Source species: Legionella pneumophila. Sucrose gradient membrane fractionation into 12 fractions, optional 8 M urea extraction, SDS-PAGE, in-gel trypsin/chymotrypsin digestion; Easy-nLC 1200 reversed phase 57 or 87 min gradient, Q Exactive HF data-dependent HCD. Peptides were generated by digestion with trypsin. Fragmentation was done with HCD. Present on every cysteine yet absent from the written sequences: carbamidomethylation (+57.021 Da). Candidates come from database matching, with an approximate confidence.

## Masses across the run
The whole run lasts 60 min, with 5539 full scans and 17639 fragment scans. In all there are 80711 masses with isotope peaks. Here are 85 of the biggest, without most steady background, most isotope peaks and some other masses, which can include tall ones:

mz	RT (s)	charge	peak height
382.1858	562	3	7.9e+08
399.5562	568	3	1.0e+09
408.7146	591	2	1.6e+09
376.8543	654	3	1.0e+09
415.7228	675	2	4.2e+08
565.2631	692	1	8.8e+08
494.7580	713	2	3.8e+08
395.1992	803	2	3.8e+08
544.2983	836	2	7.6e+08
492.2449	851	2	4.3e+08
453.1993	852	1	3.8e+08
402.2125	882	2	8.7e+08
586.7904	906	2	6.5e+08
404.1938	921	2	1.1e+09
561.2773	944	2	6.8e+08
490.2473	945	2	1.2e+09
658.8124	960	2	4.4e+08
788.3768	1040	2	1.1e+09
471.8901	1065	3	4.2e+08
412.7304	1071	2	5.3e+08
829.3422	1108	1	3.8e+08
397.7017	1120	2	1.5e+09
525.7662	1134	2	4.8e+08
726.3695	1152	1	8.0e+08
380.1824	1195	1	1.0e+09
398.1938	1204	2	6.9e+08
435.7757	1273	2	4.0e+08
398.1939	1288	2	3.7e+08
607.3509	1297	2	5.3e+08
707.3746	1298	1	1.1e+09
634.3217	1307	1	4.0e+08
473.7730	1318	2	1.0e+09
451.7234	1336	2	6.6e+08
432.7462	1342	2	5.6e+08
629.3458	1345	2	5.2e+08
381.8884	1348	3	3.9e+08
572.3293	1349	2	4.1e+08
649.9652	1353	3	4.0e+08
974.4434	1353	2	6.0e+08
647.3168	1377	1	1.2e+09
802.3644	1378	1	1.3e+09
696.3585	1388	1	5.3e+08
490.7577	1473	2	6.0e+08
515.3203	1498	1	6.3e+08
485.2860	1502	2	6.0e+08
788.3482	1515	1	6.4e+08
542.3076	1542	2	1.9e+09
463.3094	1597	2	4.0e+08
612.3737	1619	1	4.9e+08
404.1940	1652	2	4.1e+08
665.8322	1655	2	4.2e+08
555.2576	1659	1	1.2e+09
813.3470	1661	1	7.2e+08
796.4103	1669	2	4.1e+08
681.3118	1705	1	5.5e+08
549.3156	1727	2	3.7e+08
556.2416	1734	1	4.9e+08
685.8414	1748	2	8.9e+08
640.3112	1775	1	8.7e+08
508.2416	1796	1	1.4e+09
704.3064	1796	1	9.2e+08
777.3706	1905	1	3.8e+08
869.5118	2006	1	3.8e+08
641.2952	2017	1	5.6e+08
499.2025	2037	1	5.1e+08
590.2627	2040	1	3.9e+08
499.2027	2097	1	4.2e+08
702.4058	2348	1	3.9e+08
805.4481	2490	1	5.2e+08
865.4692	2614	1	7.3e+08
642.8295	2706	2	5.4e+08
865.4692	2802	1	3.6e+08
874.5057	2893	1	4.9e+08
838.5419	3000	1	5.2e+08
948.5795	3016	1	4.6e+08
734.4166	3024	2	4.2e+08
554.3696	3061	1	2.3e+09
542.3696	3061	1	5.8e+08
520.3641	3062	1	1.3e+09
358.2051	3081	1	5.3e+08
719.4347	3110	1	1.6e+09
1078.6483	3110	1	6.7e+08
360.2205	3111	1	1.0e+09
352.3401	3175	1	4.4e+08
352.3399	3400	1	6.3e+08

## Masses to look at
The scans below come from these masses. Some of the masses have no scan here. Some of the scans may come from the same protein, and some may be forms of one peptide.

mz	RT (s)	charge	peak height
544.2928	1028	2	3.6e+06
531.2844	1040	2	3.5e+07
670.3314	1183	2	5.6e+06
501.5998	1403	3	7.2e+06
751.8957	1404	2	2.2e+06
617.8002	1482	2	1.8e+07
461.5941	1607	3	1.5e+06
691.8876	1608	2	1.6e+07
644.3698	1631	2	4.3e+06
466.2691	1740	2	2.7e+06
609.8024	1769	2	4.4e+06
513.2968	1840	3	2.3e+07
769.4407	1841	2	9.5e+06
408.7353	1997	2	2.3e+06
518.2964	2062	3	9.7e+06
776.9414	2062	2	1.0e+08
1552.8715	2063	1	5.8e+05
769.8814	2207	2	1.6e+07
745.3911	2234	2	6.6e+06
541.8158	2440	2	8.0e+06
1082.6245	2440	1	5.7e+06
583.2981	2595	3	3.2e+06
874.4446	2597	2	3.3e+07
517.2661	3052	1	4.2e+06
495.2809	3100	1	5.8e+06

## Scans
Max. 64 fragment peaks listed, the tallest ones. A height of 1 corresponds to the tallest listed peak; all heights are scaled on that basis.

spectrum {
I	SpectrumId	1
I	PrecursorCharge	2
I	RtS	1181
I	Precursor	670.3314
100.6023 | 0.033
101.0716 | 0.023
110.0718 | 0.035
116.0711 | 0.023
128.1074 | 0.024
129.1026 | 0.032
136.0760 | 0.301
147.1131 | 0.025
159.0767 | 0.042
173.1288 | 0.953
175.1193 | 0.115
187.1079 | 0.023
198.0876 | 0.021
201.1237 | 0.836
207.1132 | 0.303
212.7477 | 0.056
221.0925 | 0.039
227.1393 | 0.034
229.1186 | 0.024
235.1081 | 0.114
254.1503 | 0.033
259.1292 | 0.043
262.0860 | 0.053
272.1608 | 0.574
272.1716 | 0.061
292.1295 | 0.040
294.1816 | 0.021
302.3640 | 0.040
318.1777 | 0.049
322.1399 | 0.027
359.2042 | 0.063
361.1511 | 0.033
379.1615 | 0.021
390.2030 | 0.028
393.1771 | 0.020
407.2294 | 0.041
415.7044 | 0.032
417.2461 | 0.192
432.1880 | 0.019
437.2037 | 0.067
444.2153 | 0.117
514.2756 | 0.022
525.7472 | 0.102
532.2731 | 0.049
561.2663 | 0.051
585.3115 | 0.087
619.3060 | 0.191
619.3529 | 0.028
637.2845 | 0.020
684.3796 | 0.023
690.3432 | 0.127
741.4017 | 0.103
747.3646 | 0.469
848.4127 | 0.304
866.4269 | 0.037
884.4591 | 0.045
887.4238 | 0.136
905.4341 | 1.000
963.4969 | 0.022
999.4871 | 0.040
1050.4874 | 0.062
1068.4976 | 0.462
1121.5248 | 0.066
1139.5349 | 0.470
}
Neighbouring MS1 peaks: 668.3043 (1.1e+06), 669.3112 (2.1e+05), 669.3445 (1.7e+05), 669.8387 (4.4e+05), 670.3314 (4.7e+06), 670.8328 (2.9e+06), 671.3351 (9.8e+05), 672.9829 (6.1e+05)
Suggested sequence: SIAYGTGASDVE[Methyl]R [90%]
Source protein: Outer membrane protein assembly factor BamB (bamB, Q5X521)
Annotation: {"136.0760": "imm(Y)", "159.0767": "int GT", "173.1288": "a2", "175.1193": "y1", "201.1237": "b2", "207.1132": "int AY-CO", "221.0925": "int YG", "235.1081": "int AY", "254.1503": "b3-H2O", "272.1608": "b3", "292.1295": "int AYG", "318.1777": "y2", "322.1399": "int YGT", "379.1615": "int YGTG", "393.1771": "int AYGT", "415.7044": "y8-H2O(2+)", "417.2461": "y3", "444.2153": "y9-H2O(2+)", "525.7472": "y10-H2O(2+)", "532.2731": "y4", "561.2663": "y11-H2O(2+)", "619.3060": "y5", "690.3432": "y6", "747.3646": "y7", "848.4127": "y8", "887.4238": "y9-H2O", "905.4341": "y9", "1050.4874": "y10-H2O", "1068.4976": "y10", "1121.5248": "y11-H2O", "1139.5349": "y11"}

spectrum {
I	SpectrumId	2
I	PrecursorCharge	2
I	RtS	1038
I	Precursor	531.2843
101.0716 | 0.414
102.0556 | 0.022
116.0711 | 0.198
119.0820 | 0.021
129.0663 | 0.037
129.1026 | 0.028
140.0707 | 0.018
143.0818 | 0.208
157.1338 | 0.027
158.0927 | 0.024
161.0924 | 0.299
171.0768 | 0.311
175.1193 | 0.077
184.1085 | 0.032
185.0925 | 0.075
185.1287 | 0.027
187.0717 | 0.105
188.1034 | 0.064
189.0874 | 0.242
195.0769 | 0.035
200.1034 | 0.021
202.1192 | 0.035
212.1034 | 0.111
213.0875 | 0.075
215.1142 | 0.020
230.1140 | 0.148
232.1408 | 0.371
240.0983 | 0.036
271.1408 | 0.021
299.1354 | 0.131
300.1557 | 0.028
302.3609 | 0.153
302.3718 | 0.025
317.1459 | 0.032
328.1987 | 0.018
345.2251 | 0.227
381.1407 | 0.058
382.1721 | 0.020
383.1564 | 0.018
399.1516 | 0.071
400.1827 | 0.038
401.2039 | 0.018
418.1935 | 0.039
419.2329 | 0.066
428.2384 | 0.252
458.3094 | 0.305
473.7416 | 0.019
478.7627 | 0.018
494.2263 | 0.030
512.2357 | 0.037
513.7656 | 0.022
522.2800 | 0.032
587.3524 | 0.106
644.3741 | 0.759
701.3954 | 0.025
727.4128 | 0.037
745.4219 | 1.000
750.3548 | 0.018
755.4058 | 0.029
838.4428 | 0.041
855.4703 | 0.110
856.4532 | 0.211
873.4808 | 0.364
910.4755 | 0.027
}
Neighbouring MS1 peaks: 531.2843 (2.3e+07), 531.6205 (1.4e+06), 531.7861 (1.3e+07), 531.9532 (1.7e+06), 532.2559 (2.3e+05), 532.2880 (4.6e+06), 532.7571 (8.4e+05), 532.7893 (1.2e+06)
Suggested sequence: STQTGELLGR [99%]
Source protein: Outer membrane protein assembly factor BamB (bamB, Q5X521)
Annotation: {"101.0716": "imm(Q)", "102.0556": "imm(E)", "158.0927": "y1-NH3", "161.0924": "a2", "171.0768": "b2-H2O", "175.1193": "y1", "187.0717": "int GE", "189.0874": "b2", "202.1192": "int TQ-CO", "212.1034": "int TQ-H2O", "215.1142": "y2-NH3", "230.1140": "int TQ", "232.1408": "y2", "299.1354": "b3-H2O", "300.1557": "int GEL", "317.1459": "b3", "328.1987": "y3-NH3", "345.2251": "y3", "400.1827": "b4-H2O", "401.2039": "int TGEL", "418.1935": "b4", "428.2384": "y8-H2O(2+)", "458.3094": "y4", "478.7627": "y9-H2O(2+)", "522.2800": "precursor-H2O(2+)", "587.3524": "y5", "644.3741": "y6", "727.4128": "y7-H2O", "745.4219": "y7", "855.4703": "y8-H2O", "856.4532": "y8-NH3", "873.4808": "y8"}

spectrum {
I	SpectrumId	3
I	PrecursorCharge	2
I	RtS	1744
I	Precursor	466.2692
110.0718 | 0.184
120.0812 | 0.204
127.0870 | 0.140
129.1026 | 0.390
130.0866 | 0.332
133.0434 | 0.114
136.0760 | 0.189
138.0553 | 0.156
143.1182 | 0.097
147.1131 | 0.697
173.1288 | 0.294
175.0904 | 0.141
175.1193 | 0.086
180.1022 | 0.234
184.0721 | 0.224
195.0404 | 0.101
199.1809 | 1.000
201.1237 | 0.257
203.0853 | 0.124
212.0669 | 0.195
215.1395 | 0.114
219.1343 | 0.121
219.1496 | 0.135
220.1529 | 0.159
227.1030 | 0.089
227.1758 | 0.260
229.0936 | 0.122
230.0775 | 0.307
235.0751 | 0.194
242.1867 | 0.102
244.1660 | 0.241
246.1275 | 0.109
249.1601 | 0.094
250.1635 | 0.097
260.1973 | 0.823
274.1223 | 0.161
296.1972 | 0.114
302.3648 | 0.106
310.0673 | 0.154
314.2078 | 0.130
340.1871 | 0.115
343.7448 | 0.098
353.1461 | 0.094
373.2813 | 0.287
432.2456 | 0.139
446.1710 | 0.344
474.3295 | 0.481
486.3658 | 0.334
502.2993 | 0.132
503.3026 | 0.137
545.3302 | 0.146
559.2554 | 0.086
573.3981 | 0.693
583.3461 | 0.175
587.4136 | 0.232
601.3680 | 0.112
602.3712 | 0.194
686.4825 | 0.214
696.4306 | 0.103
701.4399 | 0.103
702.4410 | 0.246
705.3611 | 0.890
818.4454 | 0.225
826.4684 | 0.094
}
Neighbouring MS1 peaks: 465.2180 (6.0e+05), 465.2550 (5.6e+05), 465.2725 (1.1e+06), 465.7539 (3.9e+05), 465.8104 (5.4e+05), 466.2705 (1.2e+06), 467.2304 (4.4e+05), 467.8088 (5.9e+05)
Suggested sequence: IICLGDIK [99%]
Source protein: PhoH family protein (JBJ86_04090, A0A130YAS7)
Annotation: {"129.1026": "y1-H2O", "130.0866": "y1-NH3", "133.0434": "imm(C(cam))", "147.1131": "y1", "199.1809": "a2", "227.1758": "b2", "242.1867": "y2-H2O", "260.1973": "y2", "432.2456": "y4", "446.1710": "int CLGD", "545.3302": "y5", "705.3611": "y6", "818.4454": "y7"}

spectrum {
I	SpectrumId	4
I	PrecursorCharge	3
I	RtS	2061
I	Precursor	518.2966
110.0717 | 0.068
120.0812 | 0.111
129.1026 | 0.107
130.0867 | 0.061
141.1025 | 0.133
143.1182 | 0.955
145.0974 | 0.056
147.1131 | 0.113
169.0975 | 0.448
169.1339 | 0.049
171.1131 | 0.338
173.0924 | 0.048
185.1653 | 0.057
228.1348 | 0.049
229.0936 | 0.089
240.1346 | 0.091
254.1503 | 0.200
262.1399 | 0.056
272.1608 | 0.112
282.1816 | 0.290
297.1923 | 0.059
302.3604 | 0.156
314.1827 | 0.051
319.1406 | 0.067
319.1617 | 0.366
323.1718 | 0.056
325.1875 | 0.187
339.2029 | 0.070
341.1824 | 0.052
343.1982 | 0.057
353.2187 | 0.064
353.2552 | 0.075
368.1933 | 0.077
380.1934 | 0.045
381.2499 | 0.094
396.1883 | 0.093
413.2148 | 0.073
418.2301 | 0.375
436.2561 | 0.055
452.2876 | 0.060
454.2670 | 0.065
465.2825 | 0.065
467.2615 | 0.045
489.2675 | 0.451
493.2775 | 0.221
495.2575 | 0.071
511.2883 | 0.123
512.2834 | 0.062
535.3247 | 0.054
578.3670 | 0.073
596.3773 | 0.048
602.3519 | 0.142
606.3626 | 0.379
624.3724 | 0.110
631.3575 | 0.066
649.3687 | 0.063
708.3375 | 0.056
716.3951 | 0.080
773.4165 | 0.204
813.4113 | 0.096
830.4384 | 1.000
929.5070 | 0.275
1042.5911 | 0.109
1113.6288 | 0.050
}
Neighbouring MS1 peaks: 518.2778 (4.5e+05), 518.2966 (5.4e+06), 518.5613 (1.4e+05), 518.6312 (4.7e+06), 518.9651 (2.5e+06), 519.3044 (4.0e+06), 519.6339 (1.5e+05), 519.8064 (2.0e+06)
Suggested sequence: GLTAPALVGGNLAVGDK [99%]
Source protein: Outer membrane protein assembly factor BamB (bamB, Q5X521)
Annotation: {"129.1026": "y1-H2O", "130.0867": "y1-NH3", "141.1025": "int AP-CO", "143.1182": "a2", "145.0974": "int TA-CO", "147.1131": "y1", "169.0975": "int AP", "171.1131": "b2", "173.0924": "int TA", "228.1348": "int NL", "229.0936": "int GGN", "240.1346": "int APA", "254.1503": "b3-H2O", "262.1399": "y2", "272.1608": "b3", "282.1816": "int PAL", "319.1617": "y3", "325.1875": "b4-H2O", "341.1824": "int TAPA", "343.1982": "b4", "353.2187": "int APAL", "381.2499": "int PALV", "418.2301": "y4", "489.2675": "y5", "493.2775": "b6-H2O", "511.2883": "b6", "596.3773": "a7", "602.3519": "y6", "606.3626": "b7-H2O", "624.3724": "b7", "716.3951": "y7", "773.4165": "y8", "813.4113": "y9-NH3", "830.4384": "y9", "929.5070": "y10", "1042.5911": "y11", "1113.6288": "y12"}

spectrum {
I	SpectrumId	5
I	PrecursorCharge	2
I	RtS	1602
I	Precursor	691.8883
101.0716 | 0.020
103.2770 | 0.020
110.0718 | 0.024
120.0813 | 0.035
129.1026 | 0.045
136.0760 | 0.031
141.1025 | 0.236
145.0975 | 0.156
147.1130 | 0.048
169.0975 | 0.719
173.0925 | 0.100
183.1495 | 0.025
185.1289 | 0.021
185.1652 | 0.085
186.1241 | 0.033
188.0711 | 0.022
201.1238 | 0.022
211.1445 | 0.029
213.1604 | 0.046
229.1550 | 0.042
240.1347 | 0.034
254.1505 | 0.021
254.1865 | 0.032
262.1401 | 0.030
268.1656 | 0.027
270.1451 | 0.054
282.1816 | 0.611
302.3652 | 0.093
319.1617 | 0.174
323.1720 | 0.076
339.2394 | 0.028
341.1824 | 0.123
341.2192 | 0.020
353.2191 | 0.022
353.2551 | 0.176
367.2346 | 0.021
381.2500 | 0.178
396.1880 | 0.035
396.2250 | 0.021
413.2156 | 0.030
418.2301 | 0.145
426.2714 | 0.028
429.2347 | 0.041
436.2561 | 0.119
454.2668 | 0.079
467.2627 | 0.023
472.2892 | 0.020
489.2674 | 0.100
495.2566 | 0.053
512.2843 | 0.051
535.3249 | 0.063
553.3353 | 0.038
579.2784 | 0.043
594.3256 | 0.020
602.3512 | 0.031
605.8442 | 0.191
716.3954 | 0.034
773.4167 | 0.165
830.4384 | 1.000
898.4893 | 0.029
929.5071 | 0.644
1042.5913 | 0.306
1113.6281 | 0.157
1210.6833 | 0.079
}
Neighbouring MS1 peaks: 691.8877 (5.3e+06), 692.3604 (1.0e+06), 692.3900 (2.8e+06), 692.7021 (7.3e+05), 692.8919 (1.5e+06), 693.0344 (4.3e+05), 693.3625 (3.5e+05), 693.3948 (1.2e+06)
Relative to scan 4, this peptide measures about 170.11 Da lighter. Shared peaks include scan 4's y5, y6, y7, y8, y9, y10, y11 and y12. Shifted by that mass: scan 4's b4 to 173.0925 (b2 here), b6 to 341.1824 (b4 here), b7 to 454.2668 (b5 here).
Suggested sequence: TAPALVGGNLAVGDK [99%]
Source protein: Outer membrane protein assembly factor BamB (bamB, Q5X521)
Annotation: {"129.1026": "y1-H2O", "141.1025": "int AP-CO", "145.0975": "a2", "147.1130": "y1", "169.0975": "int AP", "173.0925": "b2", "185.1289": "int AL", "185.1652": "int LV-CO", "213.1604": "int LV", "240.1347": "int APA", "262.1401": "y2", "270.1451": "b3", "282.1816": "int PAL", "319.1617": "y3", "323.1720": "b4-H2O", "341.1824": "b4", "341.2192": "int ALVG", "353.2191": "int APAL", "381.2500": "int PALV", "418.2301": "y4", "426.2714": "a5", "436.2561": "b5-H2O", "454.2668": "b5", "489.2674": "y5", "535.3249": "b6-H2O", "553.3353": "b6", "602.3512": "y6", "605.8442": "y13(2+)", "716.3954": "y7", "773.4167": "y8", "830.4384": "y9", "929.5071": "y10", "1042.5913": "y11", "1113.6281": "y12", "1210.6833": "y13"}

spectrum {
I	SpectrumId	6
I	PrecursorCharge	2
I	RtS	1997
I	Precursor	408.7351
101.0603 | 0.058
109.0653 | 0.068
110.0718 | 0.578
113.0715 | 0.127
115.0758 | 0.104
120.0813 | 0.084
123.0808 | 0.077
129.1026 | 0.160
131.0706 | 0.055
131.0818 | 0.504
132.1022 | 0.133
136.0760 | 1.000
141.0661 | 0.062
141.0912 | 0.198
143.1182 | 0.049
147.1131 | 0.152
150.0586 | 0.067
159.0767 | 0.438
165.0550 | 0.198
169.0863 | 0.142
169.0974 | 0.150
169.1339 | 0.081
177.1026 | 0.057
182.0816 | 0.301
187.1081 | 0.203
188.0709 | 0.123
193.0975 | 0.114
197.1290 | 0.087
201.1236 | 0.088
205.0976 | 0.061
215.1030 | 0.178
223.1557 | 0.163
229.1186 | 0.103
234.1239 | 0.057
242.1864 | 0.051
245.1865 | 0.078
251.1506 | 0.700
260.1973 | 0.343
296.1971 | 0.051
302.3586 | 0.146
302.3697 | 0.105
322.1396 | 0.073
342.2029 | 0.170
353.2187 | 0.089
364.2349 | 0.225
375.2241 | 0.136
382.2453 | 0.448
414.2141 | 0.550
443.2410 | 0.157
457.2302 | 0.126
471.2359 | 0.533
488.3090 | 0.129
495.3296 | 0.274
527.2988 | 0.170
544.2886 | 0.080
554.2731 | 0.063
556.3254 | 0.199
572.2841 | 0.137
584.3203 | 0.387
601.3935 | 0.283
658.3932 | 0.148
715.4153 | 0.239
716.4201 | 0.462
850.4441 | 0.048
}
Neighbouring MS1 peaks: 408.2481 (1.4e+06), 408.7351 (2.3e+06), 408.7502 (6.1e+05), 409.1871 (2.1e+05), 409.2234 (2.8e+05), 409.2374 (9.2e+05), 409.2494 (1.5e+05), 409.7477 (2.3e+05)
Suggested sequence: TGYLHIL [99%]
Source protein: Outer membrane protein assembly factor BamB (bamB, Q5X521)
Annotation: {"110.0718": "imm(H)", "131.0818": "a2", "132.1022": "y1", "136.0760": "imm(Y)", "141.0661": "b2-H2O", "159.0767": "b2", "245.1865": "y2", "322.1396": "b3", "364.2349": "y3-H2O", "382.2453": "y3", "414.2141": "int YLH", "471.2359": "int GYLH", "495.3296": "y4", "527.2988": "int YLHI", "544.2886": "a5", "554.2731": "b5-H2O", "572.2841": "b5", "658.3932": "y5", "715.4153": "y6"}

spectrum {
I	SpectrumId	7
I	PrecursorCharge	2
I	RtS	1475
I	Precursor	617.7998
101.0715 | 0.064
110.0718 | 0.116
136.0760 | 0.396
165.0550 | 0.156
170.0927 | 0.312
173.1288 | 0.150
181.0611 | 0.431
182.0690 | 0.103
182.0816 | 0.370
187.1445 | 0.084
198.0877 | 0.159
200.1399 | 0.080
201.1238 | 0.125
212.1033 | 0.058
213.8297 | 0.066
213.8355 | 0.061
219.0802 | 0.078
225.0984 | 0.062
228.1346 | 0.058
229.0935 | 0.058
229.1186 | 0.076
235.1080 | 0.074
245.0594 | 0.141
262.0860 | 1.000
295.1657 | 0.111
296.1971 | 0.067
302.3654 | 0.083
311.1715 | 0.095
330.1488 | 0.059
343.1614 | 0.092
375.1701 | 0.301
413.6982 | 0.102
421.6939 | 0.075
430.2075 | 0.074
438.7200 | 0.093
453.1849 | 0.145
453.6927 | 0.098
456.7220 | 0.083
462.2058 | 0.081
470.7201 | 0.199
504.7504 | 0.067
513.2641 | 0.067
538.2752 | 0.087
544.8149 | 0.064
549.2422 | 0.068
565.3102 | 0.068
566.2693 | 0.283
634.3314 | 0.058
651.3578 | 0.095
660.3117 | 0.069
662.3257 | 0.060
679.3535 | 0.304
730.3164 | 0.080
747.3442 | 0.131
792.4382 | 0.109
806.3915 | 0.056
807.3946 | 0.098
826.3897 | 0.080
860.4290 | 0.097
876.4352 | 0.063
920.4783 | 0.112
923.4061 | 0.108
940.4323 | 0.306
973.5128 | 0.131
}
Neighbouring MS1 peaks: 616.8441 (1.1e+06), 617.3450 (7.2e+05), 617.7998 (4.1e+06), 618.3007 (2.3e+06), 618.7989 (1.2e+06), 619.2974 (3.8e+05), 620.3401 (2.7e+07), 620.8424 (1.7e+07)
Suggested sequence: NM[Oxidation]LLSHNNLY [99%]
Source protein: Outer membrane protein assembly factor BamB (bamB, Q5X521)
Annotation: {"110.0718": "imm(H)", "136.0760": "imm(Y)", "173.1288": "int LS-CO", "182.0816": "y1", "198.0877": "b2-CH4SO", "200.1399": "int NL-CO", "201.1238": "int LS", "225.0984": "int SH", "228.1346": "int NL", "229.0935": "int NN", "245.0594": "b2-NH3", "262.0860": "b2", "295.1657": "y2", "311.1715": "b3-CH4SO", "375.1701": "b3", "413.6982": "b7(2+)", "453.1849": "int SHNN", "462.2058": "b8-NH3(2+)", "470.7201": "b8(2+)", "660.3117": "y5", "730.3164": "y6-NH3", "747.3442": "y6", "826.3897": "b7", "860.4290": "y7", "876.4352": "b8-CH4SO", "923.4061": "b8-NH3", "940.4323": "b8", "973.5128": "y8"}

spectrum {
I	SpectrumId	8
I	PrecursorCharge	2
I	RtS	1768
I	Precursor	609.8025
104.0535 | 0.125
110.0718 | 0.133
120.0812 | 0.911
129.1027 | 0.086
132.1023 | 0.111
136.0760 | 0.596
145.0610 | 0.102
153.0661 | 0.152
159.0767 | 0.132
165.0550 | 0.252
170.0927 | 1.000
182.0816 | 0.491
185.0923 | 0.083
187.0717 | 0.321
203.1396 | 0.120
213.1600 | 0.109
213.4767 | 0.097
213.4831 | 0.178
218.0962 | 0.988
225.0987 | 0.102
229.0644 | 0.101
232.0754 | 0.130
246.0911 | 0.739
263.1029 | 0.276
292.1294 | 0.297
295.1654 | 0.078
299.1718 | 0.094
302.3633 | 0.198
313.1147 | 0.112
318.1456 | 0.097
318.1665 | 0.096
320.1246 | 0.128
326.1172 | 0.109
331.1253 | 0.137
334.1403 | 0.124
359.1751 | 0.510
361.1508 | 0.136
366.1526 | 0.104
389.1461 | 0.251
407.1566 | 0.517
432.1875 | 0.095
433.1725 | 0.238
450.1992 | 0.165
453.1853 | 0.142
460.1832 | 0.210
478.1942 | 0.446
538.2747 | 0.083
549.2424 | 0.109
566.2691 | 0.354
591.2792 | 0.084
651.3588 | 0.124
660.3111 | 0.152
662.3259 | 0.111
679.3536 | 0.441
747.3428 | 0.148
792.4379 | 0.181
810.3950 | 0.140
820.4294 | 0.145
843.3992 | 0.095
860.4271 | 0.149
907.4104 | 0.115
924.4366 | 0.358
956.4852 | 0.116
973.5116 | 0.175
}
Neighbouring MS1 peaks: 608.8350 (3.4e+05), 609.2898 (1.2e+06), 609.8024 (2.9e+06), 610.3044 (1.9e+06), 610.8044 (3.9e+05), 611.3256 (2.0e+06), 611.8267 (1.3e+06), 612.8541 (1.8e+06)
Compared with scan 7, this peptide measures about 15.99 Da lighter. The peaks in common include that scan's y1, y2, y5, y6, y7 and y8. Moved by the same mass: scan 7's b2 to 246.0911, b3 to 359.1751, b7 to 810.3950, b8 to 924.4366.
Suggested sequence: NMLLSHNNLY [99%]
Source protein: Outer membrane protein assembly factor BamB (bamB, Q5X521)
Annotation: {"104.0535": "imm(M)", "110.0718": "imm(H)", "136.0760": "imm(Y)", "182.0816": "y1", "218.0962": "a2", "229.0644": "b2-NH3", "246.0911": "b2", "295.1654": "y2", "359.1751": "b3", "366.1526": "int HNN", "453.1853": "int SHNN", "660.3111": "y5", "747.3428": "y6", "810.3950": "b7", "843.3992": "y7-NH3", "860.4271": "y7", "907.4104": "b8-NH3", "924.4366": "b8", "956.4852": "y8-NH3", "973.5116": "y8"}

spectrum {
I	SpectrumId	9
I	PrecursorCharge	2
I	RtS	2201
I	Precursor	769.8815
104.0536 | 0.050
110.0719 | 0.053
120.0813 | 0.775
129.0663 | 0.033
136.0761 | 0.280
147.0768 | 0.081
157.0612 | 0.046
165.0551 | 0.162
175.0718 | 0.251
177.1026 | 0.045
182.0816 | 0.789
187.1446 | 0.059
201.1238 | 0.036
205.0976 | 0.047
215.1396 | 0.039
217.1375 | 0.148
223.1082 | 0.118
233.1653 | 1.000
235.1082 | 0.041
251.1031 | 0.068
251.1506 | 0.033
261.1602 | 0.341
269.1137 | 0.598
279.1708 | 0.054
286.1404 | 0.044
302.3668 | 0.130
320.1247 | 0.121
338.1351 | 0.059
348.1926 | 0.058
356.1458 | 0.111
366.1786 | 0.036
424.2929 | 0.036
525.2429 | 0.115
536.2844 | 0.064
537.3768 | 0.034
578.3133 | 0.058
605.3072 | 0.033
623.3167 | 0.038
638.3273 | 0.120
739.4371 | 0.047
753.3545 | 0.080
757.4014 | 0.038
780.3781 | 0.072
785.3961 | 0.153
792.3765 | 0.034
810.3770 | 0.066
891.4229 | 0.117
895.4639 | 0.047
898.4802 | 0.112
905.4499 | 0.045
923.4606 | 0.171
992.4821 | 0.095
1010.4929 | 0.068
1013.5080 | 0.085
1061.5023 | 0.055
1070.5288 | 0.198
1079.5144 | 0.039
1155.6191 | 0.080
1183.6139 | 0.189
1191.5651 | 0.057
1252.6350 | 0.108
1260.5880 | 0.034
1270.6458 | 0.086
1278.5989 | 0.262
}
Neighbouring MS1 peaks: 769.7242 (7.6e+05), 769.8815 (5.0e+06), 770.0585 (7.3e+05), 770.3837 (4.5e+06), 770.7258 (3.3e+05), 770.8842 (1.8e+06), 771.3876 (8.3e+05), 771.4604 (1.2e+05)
Suggested sequence: none found

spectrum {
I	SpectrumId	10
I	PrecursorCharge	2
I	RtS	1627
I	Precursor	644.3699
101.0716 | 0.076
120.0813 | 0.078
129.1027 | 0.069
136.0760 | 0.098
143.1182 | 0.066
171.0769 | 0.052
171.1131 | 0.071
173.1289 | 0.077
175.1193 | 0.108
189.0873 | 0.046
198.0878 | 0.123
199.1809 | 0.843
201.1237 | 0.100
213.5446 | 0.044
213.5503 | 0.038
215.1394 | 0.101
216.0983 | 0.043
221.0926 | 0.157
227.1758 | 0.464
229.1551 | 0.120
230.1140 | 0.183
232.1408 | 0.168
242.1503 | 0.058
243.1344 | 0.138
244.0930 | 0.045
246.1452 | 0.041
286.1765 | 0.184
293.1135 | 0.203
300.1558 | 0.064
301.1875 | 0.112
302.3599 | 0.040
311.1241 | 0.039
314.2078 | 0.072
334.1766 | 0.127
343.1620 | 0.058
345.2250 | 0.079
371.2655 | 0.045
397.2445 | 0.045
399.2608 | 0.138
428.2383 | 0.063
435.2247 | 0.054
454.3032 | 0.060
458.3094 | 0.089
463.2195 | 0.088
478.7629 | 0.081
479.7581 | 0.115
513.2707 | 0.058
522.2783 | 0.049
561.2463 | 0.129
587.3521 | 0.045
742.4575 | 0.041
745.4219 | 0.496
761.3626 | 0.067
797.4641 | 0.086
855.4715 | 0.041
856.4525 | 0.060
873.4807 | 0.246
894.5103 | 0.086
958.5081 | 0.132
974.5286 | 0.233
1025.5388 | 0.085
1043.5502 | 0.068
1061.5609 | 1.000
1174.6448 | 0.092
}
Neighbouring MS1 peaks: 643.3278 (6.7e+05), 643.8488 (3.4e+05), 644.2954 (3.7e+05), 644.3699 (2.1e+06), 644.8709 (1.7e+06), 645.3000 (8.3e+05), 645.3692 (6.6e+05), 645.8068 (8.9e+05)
Relative to scan 2, the neutral mass is about 226.17 Da heavier. Shared peaks include scan 2's y1, y2, y3, y4, y5, y7 and y8.
Suggested sequence: ILSTQTGELLGR [99%]
Source protein: Outer membrane protein assembly factor BamB (bamB, Q5X521)
Annotation: {"101.0716": "imm(Q)", "143.1182": "int LG-CO", "171.0769": "int ST-H2O", "171.1131": "int LG", "173.1289": "int LS-CO", "175.1193": "y1", "189.0873": "int ST", "199.1809": "a2", "201.1237": "int LS", "215.1394": "int EL-CO", "227.1758": "b2", "230.1140": "int TQ", "232.1408": "y2", "243.1344": "int EL", "300.1558": "int GEL", "314.2078": "b3", "345.2250": "y3", "397.2445": "b4-H2O", "428.2383": "y8-H2O(2+)", "458.3094": "y4", "478.7629": "y9-H2O(2+)", "522.2783": "y10-H2O(2+)", "587.3521": "y5", "745.4219": "y7", "855.4715": "y8-H2O", "856.4525": "y8-NH3", "873.4807": "y8", "974.5286": "y9", "1043.5502": "y10-H2O", "1061.5609": "y10", "1174.6448": "y11"}

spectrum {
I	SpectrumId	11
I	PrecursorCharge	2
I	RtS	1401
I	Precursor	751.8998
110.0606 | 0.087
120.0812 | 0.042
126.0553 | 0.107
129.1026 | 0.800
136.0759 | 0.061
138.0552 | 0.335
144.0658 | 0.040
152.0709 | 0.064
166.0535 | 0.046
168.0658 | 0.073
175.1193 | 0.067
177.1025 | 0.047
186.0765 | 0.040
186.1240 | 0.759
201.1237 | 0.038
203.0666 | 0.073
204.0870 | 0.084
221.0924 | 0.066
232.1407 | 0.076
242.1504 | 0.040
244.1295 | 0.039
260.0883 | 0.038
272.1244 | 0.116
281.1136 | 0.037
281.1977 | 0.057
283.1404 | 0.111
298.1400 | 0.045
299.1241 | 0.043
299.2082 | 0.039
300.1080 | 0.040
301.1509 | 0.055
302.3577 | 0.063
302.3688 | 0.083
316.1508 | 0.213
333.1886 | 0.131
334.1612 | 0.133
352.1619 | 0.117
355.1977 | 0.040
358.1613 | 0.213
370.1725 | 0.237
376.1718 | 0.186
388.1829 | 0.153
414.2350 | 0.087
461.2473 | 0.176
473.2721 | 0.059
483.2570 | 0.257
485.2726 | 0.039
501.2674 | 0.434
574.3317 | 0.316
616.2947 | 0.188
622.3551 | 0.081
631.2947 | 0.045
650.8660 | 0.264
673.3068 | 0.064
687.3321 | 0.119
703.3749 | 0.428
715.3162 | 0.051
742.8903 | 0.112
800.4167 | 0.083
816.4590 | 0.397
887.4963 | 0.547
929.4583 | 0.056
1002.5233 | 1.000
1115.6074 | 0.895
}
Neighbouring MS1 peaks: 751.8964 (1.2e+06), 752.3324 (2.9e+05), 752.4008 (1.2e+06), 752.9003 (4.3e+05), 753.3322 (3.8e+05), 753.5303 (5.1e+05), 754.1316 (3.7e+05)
Suggested sequence: SDGKLDALELQTGR [99%]
Source protein: Outer membrane protein assembly factor BamB (bamB, Q5X521)
Annotation: {"175.1193": "y1", "186.1240": "int GK", "203.0666": "b2", "232.1407": "y2", "242.1504": "int LQ", "260.0883": "b3", "299.2082": "int GKL", "301.1509": "int DGK", "333.1886": "y3", "370.1725": "b4-H2O", "388.1829": "b4", "414.2350": "int DGKL", "461.2473": "y4", "473.2721": "a5", "483.2570": "b5-H2O", "501.2674": "b5", "574.3317": "y5", "616.2947": "b6", "622.3551": "y11(2+)", "650.8660": "y12(2+)", "687.3321": "b7", "703.3749": "y6", "742.8903": "precursor-H2O(2+)", "800.4167": "b8", "816.4590": "y7", "887.4963": "y8", "929.4583": "b9", "1002.5233": "y9", "1115.6074": "y10"}

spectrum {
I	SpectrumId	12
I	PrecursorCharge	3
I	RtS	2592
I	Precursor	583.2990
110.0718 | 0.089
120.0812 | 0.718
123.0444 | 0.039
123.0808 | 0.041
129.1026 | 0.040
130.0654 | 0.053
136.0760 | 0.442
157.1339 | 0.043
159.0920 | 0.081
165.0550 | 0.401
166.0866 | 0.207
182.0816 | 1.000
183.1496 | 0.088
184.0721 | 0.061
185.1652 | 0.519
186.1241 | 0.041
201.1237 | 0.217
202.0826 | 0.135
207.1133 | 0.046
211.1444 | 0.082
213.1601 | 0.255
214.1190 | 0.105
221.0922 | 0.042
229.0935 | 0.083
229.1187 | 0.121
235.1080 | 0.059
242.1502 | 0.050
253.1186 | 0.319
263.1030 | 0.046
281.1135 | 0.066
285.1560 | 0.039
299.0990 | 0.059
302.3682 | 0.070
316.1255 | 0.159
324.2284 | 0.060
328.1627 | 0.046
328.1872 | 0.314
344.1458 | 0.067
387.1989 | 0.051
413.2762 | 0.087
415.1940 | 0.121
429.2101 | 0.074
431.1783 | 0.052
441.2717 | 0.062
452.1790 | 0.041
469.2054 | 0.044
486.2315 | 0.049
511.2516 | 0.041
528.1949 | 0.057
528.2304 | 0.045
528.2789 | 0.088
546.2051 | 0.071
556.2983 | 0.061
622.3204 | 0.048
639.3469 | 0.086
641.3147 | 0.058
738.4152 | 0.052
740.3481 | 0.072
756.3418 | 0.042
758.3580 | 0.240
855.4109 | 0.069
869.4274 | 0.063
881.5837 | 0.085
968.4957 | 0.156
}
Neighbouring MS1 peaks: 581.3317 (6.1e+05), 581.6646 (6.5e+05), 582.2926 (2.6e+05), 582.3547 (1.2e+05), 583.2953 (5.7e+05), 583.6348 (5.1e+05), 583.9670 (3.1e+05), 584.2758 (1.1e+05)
Suggested sequence: LVDIDSDPIISNNVAY [99%]
Source protein: Outer membrane protein assembly factor BamB (bamB, Q5X521)
Annotation: {"136.0760": "imm(Y)", "182.0816": "y1", "183.1496": "int PI-CO", "184.0721": "int SN-H2O", "185.1652": "a2", "186.1241": "int NV-CO", "201.1237": "int IS", "202.0826": "int SN", "211.1444": "int PI", "213.1601": "b2", "214.1190": "int NV", "229.0935": "int NN", "229.1187": "int DI", "235.1080": "y2-H2O", "253.1186": "y2", "285.1560": "int NVA", "316.1255": "int SNN", "324.2284": "int PII", "328.1627": "int NNV", "328.1872": "b3", "344.1458": "int DID", "413.2762": "a4", "415.1940": "int SNNV", "429.2101": "int ISNN", "431.1783": "int DIDS", "441.2717": "b4", "556.2983": "b5", "639.3469": "int PIISNN", "740.3481": "b7-H2O", "758.3580": "b7", "855.4109": "b8", "968.4957": "b9"}

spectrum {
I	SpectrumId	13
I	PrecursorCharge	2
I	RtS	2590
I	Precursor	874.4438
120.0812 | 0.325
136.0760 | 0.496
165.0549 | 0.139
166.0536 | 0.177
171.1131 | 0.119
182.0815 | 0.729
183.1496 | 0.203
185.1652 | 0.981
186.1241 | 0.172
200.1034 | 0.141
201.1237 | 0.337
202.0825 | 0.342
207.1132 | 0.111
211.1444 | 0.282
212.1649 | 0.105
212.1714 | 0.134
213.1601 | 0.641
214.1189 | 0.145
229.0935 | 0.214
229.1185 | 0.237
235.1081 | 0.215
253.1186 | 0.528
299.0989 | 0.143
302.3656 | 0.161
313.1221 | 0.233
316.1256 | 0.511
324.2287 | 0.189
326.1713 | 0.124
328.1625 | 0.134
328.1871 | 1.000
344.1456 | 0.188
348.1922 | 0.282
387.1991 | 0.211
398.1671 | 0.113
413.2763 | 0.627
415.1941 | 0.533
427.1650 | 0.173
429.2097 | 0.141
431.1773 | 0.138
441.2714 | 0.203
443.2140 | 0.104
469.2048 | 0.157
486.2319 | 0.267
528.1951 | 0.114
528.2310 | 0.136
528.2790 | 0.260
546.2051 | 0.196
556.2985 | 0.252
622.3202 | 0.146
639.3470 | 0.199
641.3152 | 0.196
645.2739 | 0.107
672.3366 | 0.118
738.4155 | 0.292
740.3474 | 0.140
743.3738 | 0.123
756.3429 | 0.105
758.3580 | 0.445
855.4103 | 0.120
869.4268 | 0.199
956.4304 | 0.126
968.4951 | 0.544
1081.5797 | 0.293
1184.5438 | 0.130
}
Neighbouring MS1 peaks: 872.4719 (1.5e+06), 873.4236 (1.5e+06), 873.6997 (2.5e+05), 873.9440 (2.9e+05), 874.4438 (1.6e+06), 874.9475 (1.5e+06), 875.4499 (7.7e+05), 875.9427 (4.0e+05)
Same neutral mass as scan 12, in a different charge state and at about the same time. Shared peaks include that scan's b3, b4, b5, b7, b8, b9, y1 and y2.
Suggested sequence: LVDIDSDPIISNNVAY [99%]
Source protein: Outer membrane protein assembly factor BamB (bamB, Q5X521)
Annotation: {"136.0760": "imm(Y)", "182.0815": "y1", "185.1652": "a2", "213.1601": "b2", "235.1081": "y2-H2O", "253.1186": "y2", "316.1256": "int SNN", "324.2287": "int PII", "326.1713": "int DPI", "328.1625": "int NNV", "328.1871": "b3", "344.1456": "int DID", "413.2763": "a4", "415.1941": "int SNNV", "429.2097": "int ISNN", "431.1773": "int DIDS", "441.2714": "b4", "443.2140": "int VDID", "556.2985": "b5", "639.3470": "int PIISNN", "740.3474": "b7-H2O", "758.3580": "b7", "855.4103": "b8", "968.4951": "b9", "1081.5797": "b10"}

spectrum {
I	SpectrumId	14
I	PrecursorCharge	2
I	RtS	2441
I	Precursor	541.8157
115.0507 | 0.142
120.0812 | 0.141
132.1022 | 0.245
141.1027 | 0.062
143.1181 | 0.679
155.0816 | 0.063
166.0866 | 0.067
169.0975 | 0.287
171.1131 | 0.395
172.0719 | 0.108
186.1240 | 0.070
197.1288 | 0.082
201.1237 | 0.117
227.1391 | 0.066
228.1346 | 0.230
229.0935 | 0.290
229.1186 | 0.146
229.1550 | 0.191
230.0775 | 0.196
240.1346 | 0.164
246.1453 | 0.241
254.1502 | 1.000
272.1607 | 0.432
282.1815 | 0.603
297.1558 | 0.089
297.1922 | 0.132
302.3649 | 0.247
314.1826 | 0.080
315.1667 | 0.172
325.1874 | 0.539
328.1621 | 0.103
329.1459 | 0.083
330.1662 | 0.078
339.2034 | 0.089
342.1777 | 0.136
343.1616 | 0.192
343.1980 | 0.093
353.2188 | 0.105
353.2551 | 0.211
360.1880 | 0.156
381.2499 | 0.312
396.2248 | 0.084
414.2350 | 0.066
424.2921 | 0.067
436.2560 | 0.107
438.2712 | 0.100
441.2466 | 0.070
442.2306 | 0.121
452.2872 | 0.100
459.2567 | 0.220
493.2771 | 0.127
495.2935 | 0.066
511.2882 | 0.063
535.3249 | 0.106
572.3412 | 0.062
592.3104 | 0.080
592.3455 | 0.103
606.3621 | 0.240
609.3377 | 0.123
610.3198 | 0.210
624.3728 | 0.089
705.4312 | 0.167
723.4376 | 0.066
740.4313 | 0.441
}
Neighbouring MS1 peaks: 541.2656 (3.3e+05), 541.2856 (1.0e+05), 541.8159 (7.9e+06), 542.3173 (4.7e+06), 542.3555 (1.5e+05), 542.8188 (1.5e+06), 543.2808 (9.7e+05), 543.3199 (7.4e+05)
Against scan 4, the neutral mass is about 470.25 Da lighter. Shared peaks include that scan's b2, b3, b4, b6 and b7. Shifted by that mass: scan 4's y6 to 132.1022 (y1 here), y7 to 246.1453 (y2 here), y9 to 360.1880 (y4 here), y10 to 459.2567 (y5 here), y11 to 572.3412 (y6 here).
Suggested sequence: GLTAPALVGGNL [99%]
Source protein: Outer membrane protein assembly factor BamB (bamB, Q5X521)
Annotation: {"115.0507": "int GG", "132.1022": "y1", "141.1027": "int AP-CO", "143.1181": "a2", "169.0975": "int AP", "171.1131": "b2", "172.0719": "int GN", "228.1346": "y2-H2O", "229.0935": "int GGN", "229.1186": "y2-NH3", "240.1346": "int APA", "246.1453": "y2", "254.1502": "b3-H2O", "272.1607": "b3", "282.1815": "int PAL", "325.1874": "b4-H2O", "328.1621": "int VGGN", "342.1777": "y4-H2O", "343.1616": "y4-NH3", "343.1980": "b4", "353.2188": "int APAL", "360.1880": "y4", "381.2499": "int PALV", "438.2712": "int PALVG", "442.2306": "y5-NH3", "459.2567": "y5", "493.2771": "b6-H2O", "495.2935": "int PALVGG", "511.2882": "b6", "572.3412": "y6", "606.3621": "b7-H2O", "624.3728": "b7", "705.4312": "b8-H2O", "723.4376": "b8", "740.4313": "y8"}

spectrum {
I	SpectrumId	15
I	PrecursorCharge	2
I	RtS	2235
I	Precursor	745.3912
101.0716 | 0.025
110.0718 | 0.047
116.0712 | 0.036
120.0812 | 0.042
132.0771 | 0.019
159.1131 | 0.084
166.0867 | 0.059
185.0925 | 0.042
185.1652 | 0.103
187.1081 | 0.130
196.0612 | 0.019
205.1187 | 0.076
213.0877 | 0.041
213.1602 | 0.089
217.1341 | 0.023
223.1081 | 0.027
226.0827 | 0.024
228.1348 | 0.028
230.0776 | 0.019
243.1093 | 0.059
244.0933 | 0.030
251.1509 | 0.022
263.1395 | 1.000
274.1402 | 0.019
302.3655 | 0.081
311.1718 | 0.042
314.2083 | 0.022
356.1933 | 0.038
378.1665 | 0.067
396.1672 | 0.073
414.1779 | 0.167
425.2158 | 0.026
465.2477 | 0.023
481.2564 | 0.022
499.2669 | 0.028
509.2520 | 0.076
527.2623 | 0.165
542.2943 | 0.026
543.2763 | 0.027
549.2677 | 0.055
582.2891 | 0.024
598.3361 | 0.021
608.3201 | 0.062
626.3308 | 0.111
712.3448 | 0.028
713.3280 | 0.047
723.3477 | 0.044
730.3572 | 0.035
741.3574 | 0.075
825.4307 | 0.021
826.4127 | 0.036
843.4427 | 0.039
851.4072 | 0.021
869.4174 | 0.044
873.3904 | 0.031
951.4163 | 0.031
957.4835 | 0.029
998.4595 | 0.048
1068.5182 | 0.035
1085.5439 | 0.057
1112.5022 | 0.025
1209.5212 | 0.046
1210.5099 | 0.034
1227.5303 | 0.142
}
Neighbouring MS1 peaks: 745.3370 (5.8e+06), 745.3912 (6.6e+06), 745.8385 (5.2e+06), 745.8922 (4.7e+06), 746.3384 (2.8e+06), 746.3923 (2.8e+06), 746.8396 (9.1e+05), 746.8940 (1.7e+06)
Suggested sequence: VLTNNGMLNQLSVS [99%]
Source protein: Outer membrane protein assembly factor BamB (bamB, Q5X521)
Annotation: {"101.0716": "imm(Q)", "185.1652": "a2", "187.1081": "y2-H2O", "205.1187": "y2", "213.1602": "b2", "274.1402": "y3-H2O", "314.2083": "b3", "542.2943": "b5", "582.2891": "b6-NH3", "712.3448": "b7-H2O", "713.3280": "b7-NH3", "730.3572": "b7", "825.4307": "b8-H2O", "826.4127": "b8-NH3", "843.4427": "b8", "957.4835": "b9", "1068.5182": "b10-NH3", "1085.5439": "b10"}

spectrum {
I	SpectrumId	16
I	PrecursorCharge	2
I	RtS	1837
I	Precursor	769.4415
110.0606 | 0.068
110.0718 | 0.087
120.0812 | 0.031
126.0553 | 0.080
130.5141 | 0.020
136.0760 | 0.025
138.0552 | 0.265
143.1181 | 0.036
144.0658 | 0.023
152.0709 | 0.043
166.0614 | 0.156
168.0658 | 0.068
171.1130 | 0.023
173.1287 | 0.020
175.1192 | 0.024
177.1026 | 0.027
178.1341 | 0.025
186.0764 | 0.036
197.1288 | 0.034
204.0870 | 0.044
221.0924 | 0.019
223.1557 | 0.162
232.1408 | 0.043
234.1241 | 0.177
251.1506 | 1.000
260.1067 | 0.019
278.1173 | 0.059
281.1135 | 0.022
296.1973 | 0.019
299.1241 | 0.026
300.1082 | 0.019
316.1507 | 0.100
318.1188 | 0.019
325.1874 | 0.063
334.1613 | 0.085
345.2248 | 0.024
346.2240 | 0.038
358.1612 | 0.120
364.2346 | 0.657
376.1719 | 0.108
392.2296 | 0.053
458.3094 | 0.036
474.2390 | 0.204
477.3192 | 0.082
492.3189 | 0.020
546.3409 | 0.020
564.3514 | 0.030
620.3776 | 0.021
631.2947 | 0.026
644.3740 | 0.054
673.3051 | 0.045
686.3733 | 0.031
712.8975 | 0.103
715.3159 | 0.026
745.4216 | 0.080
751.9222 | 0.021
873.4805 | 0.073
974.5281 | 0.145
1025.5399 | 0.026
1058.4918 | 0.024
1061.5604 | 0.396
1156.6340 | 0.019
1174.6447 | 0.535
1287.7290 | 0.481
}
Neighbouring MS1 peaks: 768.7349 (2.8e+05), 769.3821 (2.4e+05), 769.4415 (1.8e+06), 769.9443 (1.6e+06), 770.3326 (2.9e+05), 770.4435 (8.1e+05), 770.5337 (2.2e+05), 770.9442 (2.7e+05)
Compared with scan 10, the neutral mass is about 250.14 Da heavier. The peaks in common include that scan's y2, y3, y4, y7, y8, y9, y10 and y11. Moved by the same mass: scan 10's b2 to 477.3192 (b4 here), b3 to 564.3514 (b5 here).
Suggested sequence: LHILSTQTGELLGR [99%]
Source protein: Outer membrane protein assembly factor BamB (bamB, Q5X521)
Annotation: {"110.0718": "imm(H)", "143.1181": "int LG-CO", "171.1130": "int LG", "175.1192": "y1", "223.1557": "a2", "232.1408": "y2", "251.1506": "b2", "345.2248": "y3", "346.2240": "b3-H2O", "364.2346": "b3", "458.3094": "y4", "477.3192": "b4", "546.3409": "b5-H2O", "564.3514": "b5", "644.3740": "y6", "712.8975": "y13(2+)", "745.4216": "y7", "873.4805": "y8", "974.5281": "y9", "1061.5604": "y10", "1156.6340": "y11-H2O", "1174.6447": "y11", "1287.7290": "y12"}

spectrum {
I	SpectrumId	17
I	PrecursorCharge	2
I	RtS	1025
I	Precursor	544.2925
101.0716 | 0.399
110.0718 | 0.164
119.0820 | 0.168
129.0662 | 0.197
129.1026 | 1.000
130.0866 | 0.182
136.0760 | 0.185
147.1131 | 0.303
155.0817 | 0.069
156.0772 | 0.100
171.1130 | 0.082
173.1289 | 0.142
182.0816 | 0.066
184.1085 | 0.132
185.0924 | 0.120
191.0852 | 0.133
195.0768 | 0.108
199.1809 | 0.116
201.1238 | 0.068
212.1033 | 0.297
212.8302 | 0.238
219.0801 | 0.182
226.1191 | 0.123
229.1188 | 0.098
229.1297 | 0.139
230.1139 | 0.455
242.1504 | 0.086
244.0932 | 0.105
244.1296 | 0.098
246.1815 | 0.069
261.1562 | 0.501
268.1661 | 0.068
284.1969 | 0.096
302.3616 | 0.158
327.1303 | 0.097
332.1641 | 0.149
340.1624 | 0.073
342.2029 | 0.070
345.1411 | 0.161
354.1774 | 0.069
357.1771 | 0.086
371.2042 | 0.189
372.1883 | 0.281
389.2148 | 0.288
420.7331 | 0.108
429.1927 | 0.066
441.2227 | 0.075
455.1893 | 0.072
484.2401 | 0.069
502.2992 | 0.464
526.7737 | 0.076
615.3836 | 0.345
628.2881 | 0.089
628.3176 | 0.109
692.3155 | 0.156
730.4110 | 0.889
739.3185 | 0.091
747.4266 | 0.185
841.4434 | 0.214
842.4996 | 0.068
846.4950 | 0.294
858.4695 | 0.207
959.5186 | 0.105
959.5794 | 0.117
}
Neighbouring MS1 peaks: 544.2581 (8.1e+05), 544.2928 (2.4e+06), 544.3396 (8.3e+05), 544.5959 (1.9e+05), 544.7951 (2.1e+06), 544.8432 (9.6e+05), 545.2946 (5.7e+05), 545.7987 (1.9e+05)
Suggested sequence: GATQDLLQNK [99%]
Source protein: PhoH family protein (JBJ86_04090, A0A130YAS7)
Annotation: {"101.0716": "a2", "129.0662": "b2", "129.1026": "y1-H2O", "130.0866": "y1-NH3", "147.1131": "y1", "201.1238": "int DL-CO", "212.1033": "b3-H2O", "229.1188": "int DL", "230.1139": "b3", "242.1504": "int LQ", "244.0932": "int QD", "244.1296": "y2-NH3", "261.1562": "y2", "327.1303": "int TQD-H2O", "340.1624": "b4-H2O", "342.2029": "int DLL", "345.1411": "int TQD", "357.1771": "int QDL", "371.2042": "y3-H2O", "372.1883": "y3-NH3", "389.2148": "y3", "420.7331": "y7-H2O(2+)", "455.1893": "b5-H2O", "502.2992": "y4", "615.3836": "y5", "730.4110": "y6", "841.4434": "y7-NH3", "858.4695": "y7", "959.5186": "y8"}

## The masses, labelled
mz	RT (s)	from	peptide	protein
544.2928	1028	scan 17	GATQDLLQNK	PhoH family protein (A0A130YAS7)
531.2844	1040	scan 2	STQTGELLGR	bamB
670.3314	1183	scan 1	SIAYGTGASDVE[Methyl]R	bamB
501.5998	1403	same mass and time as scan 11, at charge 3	SDGKLDALELQTGR	bamB
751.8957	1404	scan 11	SDGKLDALELQTGR	bamB
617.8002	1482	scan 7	NM[Oxidation]LLSHNNLY	bamB
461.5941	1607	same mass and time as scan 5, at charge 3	TAPALVGGNLAVGDK	bamB
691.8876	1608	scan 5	TAPALVGGNLAVGDK	bamB
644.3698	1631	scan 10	ILSTQTGELLGR	bamB
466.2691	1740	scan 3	IICLGDIK	PhoH family protein (A0A130YAS7)
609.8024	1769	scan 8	NMLLSHNNLY	bamB
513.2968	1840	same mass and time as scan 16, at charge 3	LHILSTQTGELLGR	bamB
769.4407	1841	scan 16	LHILSTQTGELLGR	bamB
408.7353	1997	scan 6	TGYLHIL	bamB
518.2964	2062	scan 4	GLTAPALVGGNLAVGDK	bamB
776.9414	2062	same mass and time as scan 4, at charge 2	GLTAPALVGGNLAVGDK	bamB
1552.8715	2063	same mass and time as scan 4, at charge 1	GLTAPALVGGNLAVGDK	bamB
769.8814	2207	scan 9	not assigned	-
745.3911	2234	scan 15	VLTNNGMLNQLSVS	bamB
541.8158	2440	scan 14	GLTAPALVGGNL	bamB
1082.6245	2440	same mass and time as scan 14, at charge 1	GLTAPALVGGNL	bamB
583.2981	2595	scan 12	LVDIDSDPIISNNVAY	bamB
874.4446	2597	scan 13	LVDIDSDPIISNNVAY	bamB
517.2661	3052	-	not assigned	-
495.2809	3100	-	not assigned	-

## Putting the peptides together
- Scans 1, 2, 4, 5, 6, 7, 8, 10, 11, 12, 13, 14, 15 and 16: 12 peptides of Outer membrane protein assembly factor BamB (bamB, Q5X521). These scans cover residues 204-217, 223-251, 280-289, 318-351 and 371-384 of its 384 residues.
- Scans 3 and 17: 2 peptides of PhoH family protein (JBJ86_04090, A0A130YAS7). These scans cover residues 359-368 and 413-420 of its 468 residues.